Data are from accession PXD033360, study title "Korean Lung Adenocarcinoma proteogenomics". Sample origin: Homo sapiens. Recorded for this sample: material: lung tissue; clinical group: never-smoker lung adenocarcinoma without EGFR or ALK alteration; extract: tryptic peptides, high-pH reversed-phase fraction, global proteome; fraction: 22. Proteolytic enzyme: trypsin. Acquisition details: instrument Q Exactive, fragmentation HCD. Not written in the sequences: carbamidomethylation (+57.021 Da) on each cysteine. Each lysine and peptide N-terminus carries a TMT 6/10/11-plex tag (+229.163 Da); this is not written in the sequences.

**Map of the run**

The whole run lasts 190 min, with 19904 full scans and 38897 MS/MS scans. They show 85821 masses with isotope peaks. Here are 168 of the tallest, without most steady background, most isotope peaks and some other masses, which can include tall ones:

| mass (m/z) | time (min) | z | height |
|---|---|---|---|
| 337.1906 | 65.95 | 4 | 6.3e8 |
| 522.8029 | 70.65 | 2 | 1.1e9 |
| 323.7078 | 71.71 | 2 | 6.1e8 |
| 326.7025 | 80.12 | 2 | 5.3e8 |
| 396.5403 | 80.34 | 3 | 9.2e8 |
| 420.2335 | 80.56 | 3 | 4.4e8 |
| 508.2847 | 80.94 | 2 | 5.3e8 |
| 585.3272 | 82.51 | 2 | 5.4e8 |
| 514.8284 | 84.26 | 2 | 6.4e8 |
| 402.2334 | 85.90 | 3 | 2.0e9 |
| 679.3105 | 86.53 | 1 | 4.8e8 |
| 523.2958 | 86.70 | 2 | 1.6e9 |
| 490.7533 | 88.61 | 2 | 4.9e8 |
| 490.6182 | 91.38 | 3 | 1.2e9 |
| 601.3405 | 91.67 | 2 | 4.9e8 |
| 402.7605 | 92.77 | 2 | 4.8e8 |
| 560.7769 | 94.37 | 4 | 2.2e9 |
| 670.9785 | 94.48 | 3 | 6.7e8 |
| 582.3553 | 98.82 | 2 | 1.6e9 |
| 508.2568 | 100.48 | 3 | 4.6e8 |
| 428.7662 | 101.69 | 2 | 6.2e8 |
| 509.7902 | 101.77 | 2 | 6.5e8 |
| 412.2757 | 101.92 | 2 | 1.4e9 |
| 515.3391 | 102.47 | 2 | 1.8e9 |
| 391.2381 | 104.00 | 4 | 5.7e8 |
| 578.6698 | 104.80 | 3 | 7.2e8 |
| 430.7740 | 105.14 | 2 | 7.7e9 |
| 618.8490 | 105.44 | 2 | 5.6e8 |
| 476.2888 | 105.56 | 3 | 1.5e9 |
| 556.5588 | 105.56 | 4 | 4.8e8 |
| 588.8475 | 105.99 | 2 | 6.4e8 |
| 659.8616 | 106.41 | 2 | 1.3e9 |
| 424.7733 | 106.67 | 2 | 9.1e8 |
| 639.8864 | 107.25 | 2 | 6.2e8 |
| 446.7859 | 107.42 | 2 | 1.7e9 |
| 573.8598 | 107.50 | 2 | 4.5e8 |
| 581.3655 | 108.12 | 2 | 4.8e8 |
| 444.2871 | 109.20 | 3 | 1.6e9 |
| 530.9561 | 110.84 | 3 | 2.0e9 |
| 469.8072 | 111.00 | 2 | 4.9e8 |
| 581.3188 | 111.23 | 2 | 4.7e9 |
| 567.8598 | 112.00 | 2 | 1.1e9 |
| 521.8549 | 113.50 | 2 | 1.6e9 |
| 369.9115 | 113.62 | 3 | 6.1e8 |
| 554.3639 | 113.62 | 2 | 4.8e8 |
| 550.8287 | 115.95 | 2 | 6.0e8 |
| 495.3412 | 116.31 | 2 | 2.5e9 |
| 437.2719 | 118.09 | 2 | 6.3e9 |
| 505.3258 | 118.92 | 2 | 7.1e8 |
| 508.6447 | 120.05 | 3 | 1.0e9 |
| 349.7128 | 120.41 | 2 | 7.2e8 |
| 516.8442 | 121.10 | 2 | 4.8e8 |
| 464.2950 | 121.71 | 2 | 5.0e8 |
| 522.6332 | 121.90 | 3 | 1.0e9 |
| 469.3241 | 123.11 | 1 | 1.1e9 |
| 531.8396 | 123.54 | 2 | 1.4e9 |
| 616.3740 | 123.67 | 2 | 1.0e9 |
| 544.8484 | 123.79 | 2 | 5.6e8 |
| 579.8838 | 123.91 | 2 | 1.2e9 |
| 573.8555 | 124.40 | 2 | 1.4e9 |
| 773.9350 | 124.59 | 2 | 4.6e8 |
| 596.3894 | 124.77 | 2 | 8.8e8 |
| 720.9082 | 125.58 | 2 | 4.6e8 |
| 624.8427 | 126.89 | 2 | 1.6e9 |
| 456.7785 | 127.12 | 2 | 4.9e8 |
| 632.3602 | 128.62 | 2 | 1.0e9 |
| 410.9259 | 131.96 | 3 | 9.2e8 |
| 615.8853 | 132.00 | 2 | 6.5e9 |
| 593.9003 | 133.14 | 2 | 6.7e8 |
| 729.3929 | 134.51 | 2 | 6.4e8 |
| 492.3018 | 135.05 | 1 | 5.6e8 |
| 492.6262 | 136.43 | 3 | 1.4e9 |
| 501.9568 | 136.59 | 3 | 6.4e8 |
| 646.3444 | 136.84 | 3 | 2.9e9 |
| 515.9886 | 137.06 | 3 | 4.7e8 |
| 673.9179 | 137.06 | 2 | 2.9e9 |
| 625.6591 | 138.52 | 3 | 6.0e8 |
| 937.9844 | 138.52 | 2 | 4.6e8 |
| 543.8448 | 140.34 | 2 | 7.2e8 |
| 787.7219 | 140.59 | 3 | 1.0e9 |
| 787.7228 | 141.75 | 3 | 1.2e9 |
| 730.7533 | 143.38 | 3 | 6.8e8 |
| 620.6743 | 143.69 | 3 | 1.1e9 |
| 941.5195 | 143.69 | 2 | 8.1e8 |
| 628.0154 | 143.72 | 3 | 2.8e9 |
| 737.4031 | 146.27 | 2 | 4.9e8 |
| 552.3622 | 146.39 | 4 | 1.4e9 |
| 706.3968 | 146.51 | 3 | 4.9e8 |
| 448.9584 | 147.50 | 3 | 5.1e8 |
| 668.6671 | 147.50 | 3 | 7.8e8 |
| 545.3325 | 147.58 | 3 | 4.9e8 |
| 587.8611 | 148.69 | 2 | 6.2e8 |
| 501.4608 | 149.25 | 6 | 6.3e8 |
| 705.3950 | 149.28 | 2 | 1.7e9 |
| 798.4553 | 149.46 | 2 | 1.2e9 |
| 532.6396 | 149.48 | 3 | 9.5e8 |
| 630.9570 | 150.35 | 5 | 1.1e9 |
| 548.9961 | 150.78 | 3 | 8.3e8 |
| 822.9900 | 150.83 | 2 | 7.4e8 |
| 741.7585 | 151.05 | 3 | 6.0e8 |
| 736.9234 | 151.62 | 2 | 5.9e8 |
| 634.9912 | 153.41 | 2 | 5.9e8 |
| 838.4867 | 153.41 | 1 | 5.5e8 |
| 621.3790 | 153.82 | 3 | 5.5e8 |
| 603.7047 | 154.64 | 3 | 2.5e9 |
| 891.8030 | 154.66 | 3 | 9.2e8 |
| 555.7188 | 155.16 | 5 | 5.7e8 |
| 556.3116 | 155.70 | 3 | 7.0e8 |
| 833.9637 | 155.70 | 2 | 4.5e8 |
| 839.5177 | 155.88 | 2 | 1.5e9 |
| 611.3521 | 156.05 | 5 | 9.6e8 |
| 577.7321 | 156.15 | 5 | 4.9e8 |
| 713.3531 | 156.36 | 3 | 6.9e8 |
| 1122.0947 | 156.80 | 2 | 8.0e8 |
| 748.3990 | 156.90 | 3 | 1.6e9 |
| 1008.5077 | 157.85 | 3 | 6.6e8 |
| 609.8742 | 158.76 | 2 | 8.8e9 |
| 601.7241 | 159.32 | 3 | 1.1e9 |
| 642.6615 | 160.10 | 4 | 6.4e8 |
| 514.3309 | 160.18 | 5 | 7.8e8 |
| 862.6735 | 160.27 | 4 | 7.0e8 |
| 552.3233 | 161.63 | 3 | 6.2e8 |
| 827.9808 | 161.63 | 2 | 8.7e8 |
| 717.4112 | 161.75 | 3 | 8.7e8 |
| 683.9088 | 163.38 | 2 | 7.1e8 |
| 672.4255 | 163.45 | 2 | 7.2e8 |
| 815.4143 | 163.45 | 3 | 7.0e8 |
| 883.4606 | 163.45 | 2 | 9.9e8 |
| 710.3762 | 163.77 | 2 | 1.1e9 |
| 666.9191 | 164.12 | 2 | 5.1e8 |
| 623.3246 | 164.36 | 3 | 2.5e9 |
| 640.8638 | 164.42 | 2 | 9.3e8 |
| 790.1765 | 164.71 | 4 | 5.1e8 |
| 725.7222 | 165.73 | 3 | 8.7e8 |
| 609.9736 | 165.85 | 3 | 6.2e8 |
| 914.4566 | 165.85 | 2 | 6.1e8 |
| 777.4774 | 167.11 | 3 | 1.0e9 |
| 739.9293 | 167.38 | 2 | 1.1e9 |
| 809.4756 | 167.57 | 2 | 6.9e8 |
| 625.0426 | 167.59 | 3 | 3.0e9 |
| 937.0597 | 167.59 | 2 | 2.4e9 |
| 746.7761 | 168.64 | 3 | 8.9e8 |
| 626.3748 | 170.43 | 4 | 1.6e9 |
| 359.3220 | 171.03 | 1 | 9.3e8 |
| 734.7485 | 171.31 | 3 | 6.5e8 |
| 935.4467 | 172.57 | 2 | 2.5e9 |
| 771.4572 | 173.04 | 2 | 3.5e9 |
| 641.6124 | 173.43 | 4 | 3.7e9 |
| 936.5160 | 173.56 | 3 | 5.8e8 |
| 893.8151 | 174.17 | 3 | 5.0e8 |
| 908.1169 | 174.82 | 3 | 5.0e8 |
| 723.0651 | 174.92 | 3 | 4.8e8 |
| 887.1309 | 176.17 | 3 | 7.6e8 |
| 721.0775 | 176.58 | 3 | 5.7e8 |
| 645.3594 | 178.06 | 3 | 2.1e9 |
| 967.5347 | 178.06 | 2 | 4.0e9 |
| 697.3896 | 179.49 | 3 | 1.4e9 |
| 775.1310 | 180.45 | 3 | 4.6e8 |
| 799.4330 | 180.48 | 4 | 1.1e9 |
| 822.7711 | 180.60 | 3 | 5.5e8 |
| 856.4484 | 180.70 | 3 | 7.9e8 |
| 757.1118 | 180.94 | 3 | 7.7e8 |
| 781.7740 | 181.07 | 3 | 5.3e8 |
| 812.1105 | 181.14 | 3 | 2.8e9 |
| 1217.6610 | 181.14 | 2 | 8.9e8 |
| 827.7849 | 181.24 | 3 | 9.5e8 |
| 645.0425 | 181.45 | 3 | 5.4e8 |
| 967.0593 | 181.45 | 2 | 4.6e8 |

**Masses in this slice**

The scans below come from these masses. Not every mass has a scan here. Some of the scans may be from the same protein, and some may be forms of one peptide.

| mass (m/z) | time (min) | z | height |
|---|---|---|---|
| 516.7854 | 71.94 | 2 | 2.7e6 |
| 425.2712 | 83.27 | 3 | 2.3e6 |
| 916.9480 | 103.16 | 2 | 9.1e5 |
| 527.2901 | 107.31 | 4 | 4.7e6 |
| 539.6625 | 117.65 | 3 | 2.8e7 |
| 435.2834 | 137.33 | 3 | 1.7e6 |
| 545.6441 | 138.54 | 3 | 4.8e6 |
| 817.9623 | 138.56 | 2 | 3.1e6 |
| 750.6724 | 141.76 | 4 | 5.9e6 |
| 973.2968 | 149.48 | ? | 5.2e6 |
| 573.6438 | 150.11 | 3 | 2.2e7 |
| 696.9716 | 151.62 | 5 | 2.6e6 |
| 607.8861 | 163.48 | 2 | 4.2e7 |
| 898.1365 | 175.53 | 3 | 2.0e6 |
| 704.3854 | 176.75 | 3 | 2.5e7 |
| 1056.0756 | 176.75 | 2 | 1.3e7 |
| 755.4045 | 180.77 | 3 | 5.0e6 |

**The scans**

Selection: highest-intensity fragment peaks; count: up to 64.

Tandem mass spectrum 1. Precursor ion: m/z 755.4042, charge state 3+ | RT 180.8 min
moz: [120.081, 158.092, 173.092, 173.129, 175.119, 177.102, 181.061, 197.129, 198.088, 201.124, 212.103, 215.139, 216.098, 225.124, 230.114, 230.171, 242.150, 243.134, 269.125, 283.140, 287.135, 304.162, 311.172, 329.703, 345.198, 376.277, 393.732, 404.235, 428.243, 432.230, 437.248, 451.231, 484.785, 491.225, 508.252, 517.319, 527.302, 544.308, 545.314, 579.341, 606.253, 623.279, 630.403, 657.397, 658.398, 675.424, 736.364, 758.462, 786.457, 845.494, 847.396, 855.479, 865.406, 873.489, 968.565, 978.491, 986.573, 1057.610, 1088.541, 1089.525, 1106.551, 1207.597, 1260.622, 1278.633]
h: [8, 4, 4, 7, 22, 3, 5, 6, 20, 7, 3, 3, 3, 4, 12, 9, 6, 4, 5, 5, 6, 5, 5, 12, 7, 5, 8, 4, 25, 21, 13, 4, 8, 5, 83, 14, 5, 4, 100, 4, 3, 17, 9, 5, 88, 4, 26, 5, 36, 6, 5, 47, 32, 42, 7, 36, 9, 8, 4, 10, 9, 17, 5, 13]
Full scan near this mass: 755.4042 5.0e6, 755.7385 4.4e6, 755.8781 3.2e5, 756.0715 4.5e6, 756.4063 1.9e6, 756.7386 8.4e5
Plausible peptides:
* DSLIQSLATQLELDGFER	almost certain
Fragment assignments: 120.081 is imm(F), 158.092 is y1-NH3, 173.092 is internal AT, 173.129 is internal SL-CO, 175.119 is y1, 198.088 is internal QS-H2O, 201.124 is internal SL, 212.103 is internal TQ-H2O, 215.139 is internal LE-CO, 216.098 is internal QS, 225.124 is internal LE-H2O, 230.114 is internal TQ, 230.171 is cleaved tag, 242.150 is internal IQ, 243.134 is internal LE, 287.135 is y2-NH3, 304.162 is y2, 345.198 is b1, 404.235 is a2, 432.230 is b2, 451.231 is y3, 491.225 is y4-NH3, 508.252 is y4, 517.319 is a3, 527.302 is b3-H2O, 545.314 is b3, 606.253 is y5-NH3, 623.279 is y5, 630.403 is a4, 658.398 is b4, 736.364 is y6, 758.462 is a5, 786.457 is b5, 845.494 is a6, 847.396 is y7-H2O, 855.479 is b6-H2O, 865.406 is y7, 873.489 is b6, 968.565 is b7-H2O, 978.491 is y8, 986.573 is b7, 1057.610 is b8, 1088.541 is y9-H2O, 1089.525 is y9-NH3, 1106.551 is y9, 1207.597 is y10, 1260.622 is y11-H2O, 1278.633 is y11

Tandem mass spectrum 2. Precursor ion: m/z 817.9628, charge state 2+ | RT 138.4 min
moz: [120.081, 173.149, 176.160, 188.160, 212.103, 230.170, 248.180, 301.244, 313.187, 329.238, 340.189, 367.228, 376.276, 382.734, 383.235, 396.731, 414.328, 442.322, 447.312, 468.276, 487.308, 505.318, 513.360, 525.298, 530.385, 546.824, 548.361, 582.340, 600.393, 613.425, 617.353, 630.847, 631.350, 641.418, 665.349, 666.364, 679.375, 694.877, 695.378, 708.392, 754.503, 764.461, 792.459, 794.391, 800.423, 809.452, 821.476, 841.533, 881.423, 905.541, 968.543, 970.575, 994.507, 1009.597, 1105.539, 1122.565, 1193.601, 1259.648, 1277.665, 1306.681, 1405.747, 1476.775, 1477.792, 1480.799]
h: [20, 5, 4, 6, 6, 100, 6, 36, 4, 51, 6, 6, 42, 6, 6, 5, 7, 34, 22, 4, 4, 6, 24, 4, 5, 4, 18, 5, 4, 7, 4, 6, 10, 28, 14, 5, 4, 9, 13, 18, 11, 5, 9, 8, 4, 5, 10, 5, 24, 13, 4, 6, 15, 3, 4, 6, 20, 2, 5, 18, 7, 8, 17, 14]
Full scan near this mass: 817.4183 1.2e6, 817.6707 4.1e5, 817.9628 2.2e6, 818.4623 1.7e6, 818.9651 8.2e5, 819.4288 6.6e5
Plausible peptides:
* VIAQLSECEK	almost certain
Fragment assignments: 230.170 is cleaved tag, 301.244 is a1, 313.187 is internal IAQ, 329.238 is b1, 376.276 is y1, 414.328 is a2, 442.322 is b2, 487.308 is y2-H2O, 505.318 is y2, 513.360 is b3, 613.425 is a4, 641.418 is b4, 665.349 is y3, 754.503 is b5, 794.391 is y4, 809.452 is prec-NH3^2, 841.533 is b6, 881.423 is y5, 970.575 is b7, 994.507 is y6, 1105.539 is y7-NH3, 1122.565 is y7, 1193.601 is y8, 1259.648 is b9, 1306.681 is y9

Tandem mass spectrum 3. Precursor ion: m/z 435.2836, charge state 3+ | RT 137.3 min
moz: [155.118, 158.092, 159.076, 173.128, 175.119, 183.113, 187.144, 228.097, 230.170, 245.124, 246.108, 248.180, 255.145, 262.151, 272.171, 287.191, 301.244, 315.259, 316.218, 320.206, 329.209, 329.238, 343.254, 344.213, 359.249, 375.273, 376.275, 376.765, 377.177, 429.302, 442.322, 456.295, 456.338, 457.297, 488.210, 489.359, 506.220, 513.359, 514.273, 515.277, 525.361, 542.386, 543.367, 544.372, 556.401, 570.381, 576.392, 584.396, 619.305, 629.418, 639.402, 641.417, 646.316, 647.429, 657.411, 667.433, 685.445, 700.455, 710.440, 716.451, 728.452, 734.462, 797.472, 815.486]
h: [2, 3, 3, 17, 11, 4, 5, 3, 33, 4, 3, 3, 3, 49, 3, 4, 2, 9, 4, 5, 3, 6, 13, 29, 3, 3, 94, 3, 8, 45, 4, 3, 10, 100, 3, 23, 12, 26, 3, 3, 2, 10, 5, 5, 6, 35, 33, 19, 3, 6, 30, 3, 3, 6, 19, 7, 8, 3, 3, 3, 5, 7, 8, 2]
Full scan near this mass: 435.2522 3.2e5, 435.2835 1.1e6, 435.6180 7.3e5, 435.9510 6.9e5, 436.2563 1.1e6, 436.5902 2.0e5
Plausible peptides:
* GGLISASIK	almost certain
Fragment assignments: 159.076 is internal SA, 228.097 is internal SAS-H2O, 230.170 is cleaved tag, 246.108 is internal SAS, 287.191 is b1, 316.218 is a2, 344.213 is b2, 359.249 is y1-NH3, 376.275 is y1, 429.302 is a3, 457.297 is b3, 489.359 is y2, 542.386 is a4, 570.381 is b4, 576.392 is y3, 629.418 is y4-H2O, 639.402 is b5-H2O, 647.429 is y4, 657.411 is b5, 700.455 is a6, 710.440 is b6-H2O, 716.451 is y5-H2O, 728.452 is b6, 734.462 is y5, 797.472 is b7-H2O, 815.486 is b7

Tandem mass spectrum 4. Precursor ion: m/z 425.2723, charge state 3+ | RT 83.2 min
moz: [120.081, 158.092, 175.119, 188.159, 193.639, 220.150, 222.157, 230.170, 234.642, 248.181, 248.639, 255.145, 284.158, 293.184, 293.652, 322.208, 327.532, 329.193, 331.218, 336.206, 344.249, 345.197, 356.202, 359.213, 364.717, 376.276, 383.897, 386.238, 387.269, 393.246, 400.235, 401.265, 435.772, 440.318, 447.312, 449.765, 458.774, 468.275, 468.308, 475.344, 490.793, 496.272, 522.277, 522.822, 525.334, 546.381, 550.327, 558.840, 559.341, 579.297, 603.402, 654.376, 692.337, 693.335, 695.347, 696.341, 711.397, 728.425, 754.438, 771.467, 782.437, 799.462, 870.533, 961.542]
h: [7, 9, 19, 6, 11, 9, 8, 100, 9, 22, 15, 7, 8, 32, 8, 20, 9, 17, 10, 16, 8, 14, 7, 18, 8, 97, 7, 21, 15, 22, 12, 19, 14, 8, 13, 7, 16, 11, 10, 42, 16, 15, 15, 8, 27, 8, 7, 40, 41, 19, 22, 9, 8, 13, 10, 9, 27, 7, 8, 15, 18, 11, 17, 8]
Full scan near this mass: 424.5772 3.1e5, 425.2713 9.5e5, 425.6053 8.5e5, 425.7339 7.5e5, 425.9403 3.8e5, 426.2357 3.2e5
Plausible peptides:
* RVGEGAVK	almost certain
Fragment assignments: 193.639 is b1^2, 230.170 is cleaved tag, 336.206 is b4^2, 356.202 is b5-NH3^2, 364.717 is b5^2, 376.276 is y1, 400.235 is b6^2, 449.765 is b7^2, 468.308 is b2-NH3, 475.344 is y2, 525.334 is b3-NH3, 546.381 is y3, 603.402 is y4, 654.376 is b4-NH3, 711.397 is b5-NH3, 728.425 is b5, 771.467 is a6, 782.437 is b6-NH3, 799.462 is b6

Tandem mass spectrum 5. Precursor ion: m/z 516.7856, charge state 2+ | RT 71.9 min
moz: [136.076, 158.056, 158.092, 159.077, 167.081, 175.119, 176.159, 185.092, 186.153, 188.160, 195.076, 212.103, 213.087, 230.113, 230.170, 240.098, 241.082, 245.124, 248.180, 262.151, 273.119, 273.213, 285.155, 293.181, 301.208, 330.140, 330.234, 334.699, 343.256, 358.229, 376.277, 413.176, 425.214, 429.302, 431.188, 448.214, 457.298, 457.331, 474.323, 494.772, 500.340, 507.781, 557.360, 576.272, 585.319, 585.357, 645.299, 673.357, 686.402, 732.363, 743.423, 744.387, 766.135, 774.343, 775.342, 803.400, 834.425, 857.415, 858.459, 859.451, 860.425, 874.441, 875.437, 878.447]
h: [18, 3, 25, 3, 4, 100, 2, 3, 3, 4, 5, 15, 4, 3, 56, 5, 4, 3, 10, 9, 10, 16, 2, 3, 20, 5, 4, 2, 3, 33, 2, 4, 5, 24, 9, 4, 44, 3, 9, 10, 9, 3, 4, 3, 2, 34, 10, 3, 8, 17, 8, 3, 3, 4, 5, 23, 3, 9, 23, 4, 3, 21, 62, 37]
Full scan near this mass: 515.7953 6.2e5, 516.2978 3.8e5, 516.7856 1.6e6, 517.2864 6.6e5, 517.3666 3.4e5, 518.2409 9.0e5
Plausible peptides:
* AGVQTGDR	almost certain
Fragment assignments: 158.092 is y1-NH3, 159.077 is internal TG, 175.119 is y1, 212.103 is internal QT-H2O, 230.113 is internal QT, 230.170 is cleaved tag, 273.119 is y2-NH3, 273.213 is a1, 285.155 is internal GVQ, 301.208 is b1, 330.140 is y3-NH3, 330.234 is a2, 358.229 is b2, 429.302 is a3, 431.188 is y4-NH3, 448.214 is y4, 457.298 is b3, 507.781 is prec-H2O^2, 557.360 is a4, 576.272 is y5, 585.357 is b4, 686.402 is b5, 732.363 is y7, 743.423 is b6, 858.459 is b7

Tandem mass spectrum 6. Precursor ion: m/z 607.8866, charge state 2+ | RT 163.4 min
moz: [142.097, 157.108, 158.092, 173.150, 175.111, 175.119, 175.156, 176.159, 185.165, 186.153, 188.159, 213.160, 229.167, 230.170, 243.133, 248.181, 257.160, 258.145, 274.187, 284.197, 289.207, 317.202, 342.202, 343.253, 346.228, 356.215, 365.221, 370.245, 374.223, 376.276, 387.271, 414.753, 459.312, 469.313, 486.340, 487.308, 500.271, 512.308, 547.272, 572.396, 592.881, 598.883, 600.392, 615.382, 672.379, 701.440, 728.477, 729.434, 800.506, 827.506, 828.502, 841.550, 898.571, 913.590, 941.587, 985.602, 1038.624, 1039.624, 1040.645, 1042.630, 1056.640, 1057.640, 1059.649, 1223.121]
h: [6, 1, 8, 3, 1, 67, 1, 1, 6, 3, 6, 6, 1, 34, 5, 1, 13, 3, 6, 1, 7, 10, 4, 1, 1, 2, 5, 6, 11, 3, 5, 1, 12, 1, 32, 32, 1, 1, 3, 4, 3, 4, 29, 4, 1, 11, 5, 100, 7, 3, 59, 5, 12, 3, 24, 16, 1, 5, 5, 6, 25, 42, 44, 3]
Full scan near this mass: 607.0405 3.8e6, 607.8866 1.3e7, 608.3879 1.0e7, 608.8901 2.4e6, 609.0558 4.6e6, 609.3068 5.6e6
Plausible peptides:
* SGLLEVLVR	almost certain
Fragment assignments: 157.108 is y1-H2O, 158.092 is y1-NH3, 175.119 is y1, 185.165 is internal VL-CO, 213.160 is internal VL, 230.170 is cleaved tag, 243.133 is internal LE, 257.160 is y2-NH3, 274.187 is y2, 284.197 is internal GLL, 289.207 is a1, 317.202 is b1, 342.202 is internal LEV, 346.228 is a2, 356.215 is b2-H2O, 370.245 is y3-NH3, 374.223 is b2, 387.271 is y3, 459.312 is a3, 469.313 is y4-NH3, 486.340 is y4, 487.308 is b3, 572.396 is a4, 598.883 is prec-H2O^2, 600.392 is b4, 615.382 is y5, 701.440 is a5, 729.434 is b5, 800.506 is a6, 828.502 is b6, 841.550 is y7, 898.571 is y8, 913.590 is a7, 941.587 is b7

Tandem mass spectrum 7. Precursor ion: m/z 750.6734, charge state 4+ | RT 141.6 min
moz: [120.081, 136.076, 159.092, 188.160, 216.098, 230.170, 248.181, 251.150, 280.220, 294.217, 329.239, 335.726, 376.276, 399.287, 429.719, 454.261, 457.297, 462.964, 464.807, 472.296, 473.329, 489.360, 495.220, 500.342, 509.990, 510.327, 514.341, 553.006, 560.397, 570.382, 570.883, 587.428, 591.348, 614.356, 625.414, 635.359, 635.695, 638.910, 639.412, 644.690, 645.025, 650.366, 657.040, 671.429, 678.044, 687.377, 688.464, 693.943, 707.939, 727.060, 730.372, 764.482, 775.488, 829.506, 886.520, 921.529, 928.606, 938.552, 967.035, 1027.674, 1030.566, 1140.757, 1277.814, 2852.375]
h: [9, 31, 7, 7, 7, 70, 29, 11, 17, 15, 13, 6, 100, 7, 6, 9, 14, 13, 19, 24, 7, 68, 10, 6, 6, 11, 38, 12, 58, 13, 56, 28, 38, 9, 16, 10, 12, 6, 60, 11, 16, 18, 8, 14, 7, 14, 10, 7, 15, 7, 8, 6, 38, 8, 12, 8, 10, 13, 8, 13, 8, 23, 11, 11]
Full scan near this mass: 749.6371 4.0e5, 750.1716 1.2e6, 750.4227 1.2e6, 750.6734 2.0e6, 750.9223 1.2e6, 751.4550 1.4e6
Plausible peptides: unknown

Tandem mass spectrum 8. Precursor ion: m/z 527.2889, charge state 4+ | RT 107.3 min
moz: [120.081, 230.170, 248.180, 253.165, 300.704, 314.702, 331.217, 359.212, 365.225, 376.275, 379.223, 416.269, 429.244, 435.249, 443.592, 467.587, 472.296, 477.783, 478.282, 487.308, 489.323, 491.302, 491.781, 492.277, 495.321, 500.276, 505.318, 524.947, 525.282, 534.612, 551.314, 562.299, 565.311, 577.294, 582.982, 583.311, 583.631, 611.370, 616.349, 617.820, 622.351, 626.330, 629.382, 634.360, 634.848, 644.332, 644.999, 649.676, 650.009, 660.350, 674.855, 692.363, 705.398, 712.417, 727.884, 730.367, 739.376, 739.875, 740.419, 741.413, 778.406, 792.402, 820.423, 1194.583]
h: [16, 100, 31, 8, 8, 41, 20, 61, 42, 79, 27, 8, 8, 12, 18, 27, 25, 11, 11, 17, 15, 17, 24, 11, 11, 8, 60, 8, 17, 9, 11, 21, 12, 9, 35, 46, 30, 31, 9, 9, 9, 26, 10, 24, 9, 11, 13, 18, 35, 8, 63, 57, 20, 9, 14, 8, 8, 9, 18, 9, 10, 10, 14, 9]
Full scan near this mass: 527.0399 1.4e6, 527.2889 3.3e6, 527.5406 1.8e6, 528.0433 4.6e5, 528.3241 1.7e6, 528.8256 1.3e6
Plausible peptides:
* ELREPQFRDAEEK as its M+1 isotope	almost certain
Fragment assignments: 120.081 is imm(F), 230.170 is cleaved tag, 253.165 is y2^2, 314.702 is b3^2, 331.217 is a1, 359.212 is b1, 376.275 is y1, 379.223 is b4^2, 429.244 is b8^3, 467.587 is b9^3, 472.296 is b2, 487.308 is y2-H2O, 491.781 is b6^2, 505.318 is y2, 562.299 is y7^2, 565.311 is b7^2, 577.294 is b12^3, 582.982 is y12^3, 583.311 is y12^3 13C, 611.370 is b3-NH3, 616.349 is y3-H2O, 617.820 is y8-NH3^2, 626.330 is y8^2, 634.360 is y3, 634.848 is b8-NH3^2, 674.855 is y9^2, 692.363 is b9-NH3^2, 705.398 is y4, 727.884 is b10-NH3^2, 730.367 is y10-H2O^2, 739.376 is y10^2, 739.875 is y10^2 13C, 740.419 is b4-NH3, 792.402 is b11-NH3^2, 820.423 is y5

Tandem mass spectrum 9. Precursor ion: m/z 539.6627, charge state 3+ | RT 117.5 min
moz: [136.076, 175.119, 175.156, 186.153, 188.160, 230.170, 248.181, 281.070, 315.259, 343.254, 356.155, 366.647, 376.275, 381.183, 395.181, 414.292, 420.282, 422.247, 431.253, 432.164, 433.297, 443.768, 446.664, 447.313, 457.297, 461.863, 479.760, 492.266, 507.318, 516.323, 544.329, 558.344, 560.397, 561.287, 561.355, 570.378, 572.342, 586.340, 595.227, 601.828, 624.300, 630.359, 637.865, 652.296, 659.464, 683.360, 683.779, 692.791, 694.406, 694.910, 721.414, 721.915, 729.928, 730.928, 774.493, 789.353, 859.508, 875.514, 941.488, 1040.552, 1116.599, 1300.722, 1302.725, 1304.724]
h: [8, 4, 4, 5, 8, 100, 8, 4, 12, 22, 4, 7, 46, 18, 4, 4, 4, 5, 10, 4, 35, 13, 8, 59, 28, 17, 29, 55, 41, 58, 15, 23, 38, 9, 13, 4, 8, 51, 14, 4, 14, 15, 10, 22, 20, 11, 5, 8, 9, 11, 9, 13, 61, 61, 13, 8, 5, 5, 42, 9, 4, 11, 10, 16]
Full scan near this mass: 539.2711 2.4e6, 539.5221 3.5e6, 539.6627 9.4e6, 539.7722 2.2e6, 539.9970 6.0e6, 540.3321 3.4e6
Plausible peptides:
* INETRDVLAK	almost certain
Fragment assignments: 230.170 is cleaved tag, 315.259 is a1, 343.254 is b1, 376.275 is y1, 422.247 is b5^2, 447.313 is y2, 457.297 is b2, 479.760 is b6^2, 507.318 is y7-H2O^2, 516.323 is y7^2, 558.344 is a3, 560.397 is y3, 586.340 is b3, 637.865 is y9^2, 659.464 is y4, 774.493 is y5, 941.488 is b6-NH3, 1040.552 is b7-NH3

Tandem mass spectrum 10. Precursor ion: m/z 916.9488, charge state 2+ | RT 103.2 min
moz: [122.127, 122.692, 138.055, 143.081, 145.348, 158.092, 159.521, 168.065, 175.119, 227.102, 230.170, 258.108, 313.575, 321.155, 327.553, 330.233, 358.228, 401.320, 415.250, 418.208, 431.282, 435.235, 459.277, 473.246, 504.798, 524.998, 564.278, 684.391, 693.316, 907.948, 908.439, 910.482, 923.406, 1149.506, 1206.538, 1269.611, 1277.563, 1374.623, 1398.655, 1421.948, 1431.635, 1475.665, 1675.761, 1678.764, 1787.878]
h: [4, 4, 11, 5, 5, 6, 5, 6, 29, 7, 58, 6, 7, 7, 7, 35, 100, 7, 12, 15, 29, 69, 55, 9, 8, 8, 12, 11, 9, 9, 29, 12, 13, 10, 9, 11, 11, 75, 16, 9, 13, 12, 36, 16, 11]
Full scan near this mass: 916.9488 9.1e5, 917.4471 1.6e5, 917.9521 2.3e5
Plausible peptides:
* QTPAGPETEEEPYR	almost certain
Fragment assignments: 158.092 is y1-NH3, 175.119 is y1, 227.102 is internal PE, 230.170 is cleaved tag, 321.155 is y2-NH3, 330.233 is a1, 358.228 is b1, 418.208 is y3-NH3, 431.282 is a2, 435.235 is y3, 459.277 is b2, 564.278 is y4, 684.391 is b5, 693.316 is y5, 907.948 is prec-H2O^2, 908.439 is prec-NH3^2, 910.482 is b7, 923.406 is y7, 1149.506 is y9, 1206.538 is y10, 1269.611 is b10, 1277.563 is y11, 1374.623 is y12, 1398.655 is b11, 1475.665 is y13

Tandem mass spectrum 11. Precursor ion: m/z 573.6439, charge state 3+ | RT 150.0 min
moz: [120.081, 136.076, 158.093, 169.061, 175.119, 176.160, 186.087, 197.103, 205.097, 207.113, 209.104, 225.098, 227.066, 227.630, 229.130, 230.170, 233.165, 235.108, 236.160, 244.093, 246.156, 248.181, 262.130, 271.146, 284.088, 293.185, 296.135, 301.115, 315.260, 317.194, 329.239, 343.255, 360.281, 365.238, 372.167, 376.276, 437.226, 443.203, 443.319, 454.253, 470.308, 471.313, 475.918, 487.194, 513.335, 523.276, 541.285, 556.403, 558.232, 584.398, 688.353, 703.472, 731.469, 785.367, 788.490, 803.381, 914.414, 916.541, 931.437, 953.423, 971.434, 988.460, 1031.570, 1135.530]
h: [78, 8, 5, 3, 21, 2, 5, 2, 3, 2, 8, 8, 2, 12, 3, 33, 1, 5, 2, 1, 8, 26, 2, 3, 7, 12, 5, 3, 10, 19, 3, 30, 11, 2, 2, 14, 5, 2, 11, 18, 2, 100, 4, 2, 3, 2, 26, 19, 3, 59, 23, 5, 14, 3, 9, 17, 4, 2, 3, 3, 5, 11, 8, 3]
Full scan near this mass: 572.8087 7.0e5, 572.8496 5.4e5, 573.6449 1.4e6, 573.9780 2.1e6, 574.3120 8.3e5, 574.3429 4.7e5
Plausible peptides:
* LQLFGQDFSHAAR	almost certain
Fragment assignments: 120.081 is imm(F), 158.093 is y1-NH3, 175.119 is y1, 186.087 is internal GQ, 197.103 is internal SH-CO, 205.097 is internal FG, 207.113 is internal FS-CO, 209.104 is internal HA, 225.098 is internal SH, 227.630 is y4^2, 229.130 is y2-NH3, 230.170 is cleaved tag, 235.108 is internal FS, 244.093 is internal QD, 246.156 is y2, 271.146 is y5^2, 296.135 is internal SHA, 301.115 is internal GQD, 315.260 is a1, 317.194 is y3, 343.255 is b1, 372.167 is internal FSH, 437.226 is y4-NH3, 443.203 is internal FSHA, 443.319 is a2, 454.253 is y4, 471.313 is b2, 487.194 is internal DFSH, 523.276 is y5-H2O, 541.285 is y5, 556.403 is a3, 584.398 is b3, 688.353 is y6, 703.472 is a4, 731.469 is b4, 785.367 is y7-H2O, 788.490 is b5, 803.381 is y7, 914.414 is y8-NH3, 916.541 is b6, 931.437 is y8, 971.434 is y9-NH3, 988.460 is y9, 1031.570 is b7, 1135.530 is y10

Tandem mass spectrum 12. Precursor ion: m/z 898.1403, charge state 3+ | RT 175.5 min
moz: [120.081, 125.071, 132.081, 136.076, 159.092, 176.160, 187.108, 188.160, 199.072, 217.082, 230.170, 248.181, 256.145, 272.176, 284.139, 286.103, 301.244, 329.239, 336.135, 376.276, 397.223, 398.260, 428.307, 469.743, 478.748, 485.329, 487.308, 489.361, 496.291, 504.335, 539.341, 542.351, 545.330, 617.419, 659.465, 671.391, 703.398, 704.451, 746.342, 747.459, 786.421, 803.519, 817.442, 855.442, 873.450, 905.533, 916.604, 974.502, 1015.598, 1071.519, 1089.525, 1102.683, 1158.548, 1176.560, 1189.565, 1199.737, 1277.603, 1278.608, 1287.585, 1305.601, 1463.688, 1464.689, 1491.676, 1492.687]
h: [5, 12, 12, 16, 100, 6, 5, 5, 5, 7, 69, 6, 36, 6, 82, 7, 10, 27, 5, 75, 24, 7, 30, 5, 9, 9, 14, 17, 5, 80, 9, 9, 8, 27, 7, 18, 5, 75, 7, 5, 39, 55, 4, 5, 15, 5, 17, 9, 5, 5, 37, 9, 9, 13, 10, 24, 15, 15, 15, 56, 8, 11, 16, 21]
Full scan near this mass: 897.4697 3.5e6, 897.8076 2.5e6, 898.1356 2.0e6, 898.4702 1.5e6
Plausible peptides:
* VVGGEDSTDSEWPWIVSIQK as its M+2 isotope	almost certain
Fragment assignments: 159.092 is imm(W), 187.108 is internal VS, 199.072 is internal TD-H2O, 217.082 is internal TD, 230.170 is cleaved tag, 256.145 is internal WP-CO, 284.139 is internal WP, 301.244 is a1, 329.239 is b1, 376.276 is y1, 397.223 is internal PWI, 428.307 is b2, 485.329 is b3, 487.308 is y2-NH3, 496.291 is internal PWIV, 504.335 is y2, 542.351 is b4, 617.419 is y3, 671.391 is b5, 704.451 is y4, 786.421 is b6, 803.519 is y5, 855.442 is b7-H2O, 873.450 is b7, 916.604 is y6, 974.502 is b8, 1071.519 is b9-H2O, 1089.525 is b9, 1102.683 is y7, 1158.548 is b10-H2O, 1176.560 is b10, 1199.737 is y8, 1277.603 is a11, 1278.608 is a11 13C, 1287.585 is b11-H2O, 1305.601 is b11, 1463.688 is a12, 1464.689 is a12 13C, 1491.676 is b12, 1492.687 is b12 13C

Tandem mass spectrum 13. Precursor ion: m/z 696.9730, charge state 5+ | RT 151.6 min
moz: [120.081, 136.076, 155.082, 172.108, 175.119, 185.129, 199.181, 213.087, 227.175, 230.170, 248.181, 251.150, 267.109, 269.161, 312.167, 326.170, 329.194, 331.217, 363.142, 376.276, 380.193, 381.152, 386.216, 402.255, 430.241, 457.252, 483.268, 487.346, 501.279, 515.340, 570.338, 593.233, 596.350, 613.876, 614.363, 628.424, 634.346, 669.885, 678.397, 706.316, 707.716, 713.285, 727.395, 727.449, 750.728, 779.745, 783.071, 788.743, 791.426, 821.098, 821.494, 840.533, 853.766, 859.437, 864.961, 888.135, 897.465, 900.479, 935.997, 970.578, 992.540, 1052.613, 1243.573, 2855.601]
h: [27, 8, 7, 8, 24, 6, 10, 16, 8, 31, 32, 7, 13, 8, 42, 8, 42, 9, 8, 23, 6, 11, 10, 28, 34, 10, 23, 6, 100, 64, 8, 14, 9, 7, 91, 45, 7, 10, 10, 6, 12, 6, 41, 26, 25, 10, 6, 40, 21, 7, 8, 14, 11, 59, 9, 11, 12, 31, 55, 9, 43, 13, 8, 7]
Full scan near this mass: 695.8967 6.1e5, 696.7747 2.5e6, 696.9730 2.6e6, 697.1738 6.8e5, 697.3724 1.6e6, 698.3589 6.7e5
Plausible peptides:
* TALILGGDRM(+15.99)EDQFAALHENPDIIIATPGR as its M+1 isotope	highly likely
Fragment assignments: 120.081 is imm(F), 155.082 is internal PG, 175.119 is y1, 185.129 is internal AL, 199.181 is internal LI-CO, 213.087 is internal PD, 227.175 is internal LI, 230.170 is cleaved tag, 251.150 is internal LH, 267.109 is internal HE, 312.167 is y3-NH3, 326.170 is internal PDI, 329.194 is y3, 331.217 is b1, 363.142 is internal HEN-H2O, 380.193 is internal LHE, 381.152 is internal HEN, 402.255 is b2, 430.241 is y4, 483.268 is y5-H2O, 487.346 is a3, 501.279 is y5, 515.340 is b3, 596.350 is y6-H2O, 614.363 is y6, 628.424 is b4, 727.449 is y7, 840.533 is y8, 970.578 is b8, 1052.613 is y10

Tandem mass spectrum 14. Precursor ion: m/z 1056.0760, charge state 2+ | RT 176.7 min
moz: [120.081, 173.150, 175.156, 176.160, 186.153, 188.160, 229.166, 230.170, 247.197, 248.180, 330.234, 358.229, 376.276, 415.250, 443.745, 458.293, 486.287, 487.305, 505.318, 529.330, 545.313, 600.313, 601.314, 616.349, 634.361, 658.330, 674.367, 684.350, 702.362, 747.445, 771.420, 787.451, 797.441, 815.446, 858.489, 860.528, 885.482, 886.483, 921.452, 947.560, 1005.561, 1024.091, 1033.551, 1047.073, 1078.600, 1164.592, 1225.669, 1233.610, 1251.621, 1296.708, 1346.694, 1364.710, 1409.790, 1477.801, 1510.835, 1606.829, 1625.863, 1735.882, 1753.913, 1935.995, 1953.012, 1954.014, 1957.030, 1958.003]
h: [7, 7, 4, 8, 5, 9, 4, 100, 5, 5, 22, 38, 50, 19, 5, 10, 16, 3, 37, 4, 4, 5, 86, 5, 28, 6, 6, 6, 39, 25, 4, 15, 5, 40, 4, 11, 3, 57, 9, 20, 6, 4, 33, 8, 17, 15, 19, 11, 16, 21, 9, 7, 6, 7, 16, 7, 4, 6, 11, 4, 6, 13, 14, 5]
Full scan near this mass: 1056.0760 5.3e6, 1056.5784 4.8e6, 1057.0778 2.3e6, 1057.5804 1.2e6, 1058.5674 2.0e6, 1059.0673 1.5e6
Plausible peptides:
* QGADTLAFMSLLEEK	almost certain
Fragment assignments: 120.081 is imm(F), 230.170 is cleaved tag, 330.234 is a1, 358.229 is b1, 376.276 is y1, 415.250 is b2, 458.293 is a3, 486.287 is b3, 487.305 is y2-H2O, 505.318 is y2, 601.314 is b4, 616.349 is y3-H2O, 634.361 is y3, 674.367 is a5, 684.350 is b5-H2O, 702.362 is b5, 747.445 is y4, 787.451 is a6, 797.441 is b6-H2O, 815.446 is b6, 858.489 is a7, 860.528 is y5, 886.483 is b7, 947.560 is y6, 1005.561 is a8, 1033.551 is b8, 1047.073 is prec-H2O^2, 1078.600 is y7, 1164.592 is b9, 1225.669 is y8, 1233.610 is b10-H2O, 1251.621 is b10, 1296.708 is y9, 1346.694 is b11-H2O, 1364.710 is b11, 1409.790 is y10, 1477.801 is b12, 1510.835 is y11, 1606.829 is b13, 1625.863 is y12, 1735.882 is b14, 1753.913 is y14

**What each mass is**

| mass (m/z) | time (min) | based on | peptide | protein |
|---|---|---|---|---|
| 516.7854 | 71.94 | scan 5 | AGVQTGDR | ARHGEF12 |
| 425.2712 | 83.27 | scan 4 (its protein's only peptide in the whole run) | RVGEGAVK | POMK (rests on one peptide) |
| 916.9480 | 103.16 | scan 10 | QTPAGPETEEEPYR | MTX1 |
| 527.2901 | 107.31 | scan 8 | ELREPQFRDAEEK as its M+1 isotope | RAD50 |
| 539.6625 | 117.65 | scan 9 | INETRDVLAK | F13A1 |
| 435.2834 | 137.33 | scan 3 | GGLISASIK | CAPN5 |
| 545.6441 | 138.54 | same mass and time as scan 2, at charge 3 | VIAQLSECEK | RAD50 |
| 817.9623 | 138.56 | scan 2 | VIAQLSECEK | RAD50 |
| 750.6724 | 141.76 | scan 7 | unassigned | - |
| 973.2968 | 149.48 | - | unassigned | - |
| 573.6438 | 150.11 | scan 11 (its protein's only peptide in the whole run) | LQLFGQDFSHAAR | ARHGAP45 (rests on one peptide) |
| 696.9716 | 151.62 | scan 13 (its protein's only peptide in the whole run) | TALILGGDRM(+15.99)EDQFAALHENPDIIIATPGR as its M+1 isotope | DDX54 (rests on one peptide) |
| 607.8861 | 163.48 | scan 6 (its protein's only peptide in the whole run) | SGLLEVLVR | SNTB1 (rests on one peptide) |
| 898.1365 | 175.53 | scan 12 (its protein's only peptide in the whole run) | VVGGEDSTDSEWPWIVSIQK as its M+2 isotope | PRSS22 (rests on one peptide) |
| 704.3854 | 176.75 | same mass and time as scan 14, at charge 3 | QGADTLAFMSLLEEK | MTX1 |
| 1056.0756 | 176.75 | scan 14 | QGADTLAFMSLLEEK | MTX1 |
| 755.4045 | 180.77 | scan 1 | DSLIQSLATQLELDGFER | RAD50 |

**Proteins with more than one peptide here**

- Scans 1, 2 and 8: 3 peptides of DNA repair protein RAD50 (RAD50, Q92878). These scans cover residues 368-385, 983-992 and 1091-1103 of its 1312 residues.
- Scans 10 and 14: 2 peptides of Metaxin-1 (MTX1, Q13505). These scans cover residues 238-252 and 403-416 of its 466 residues.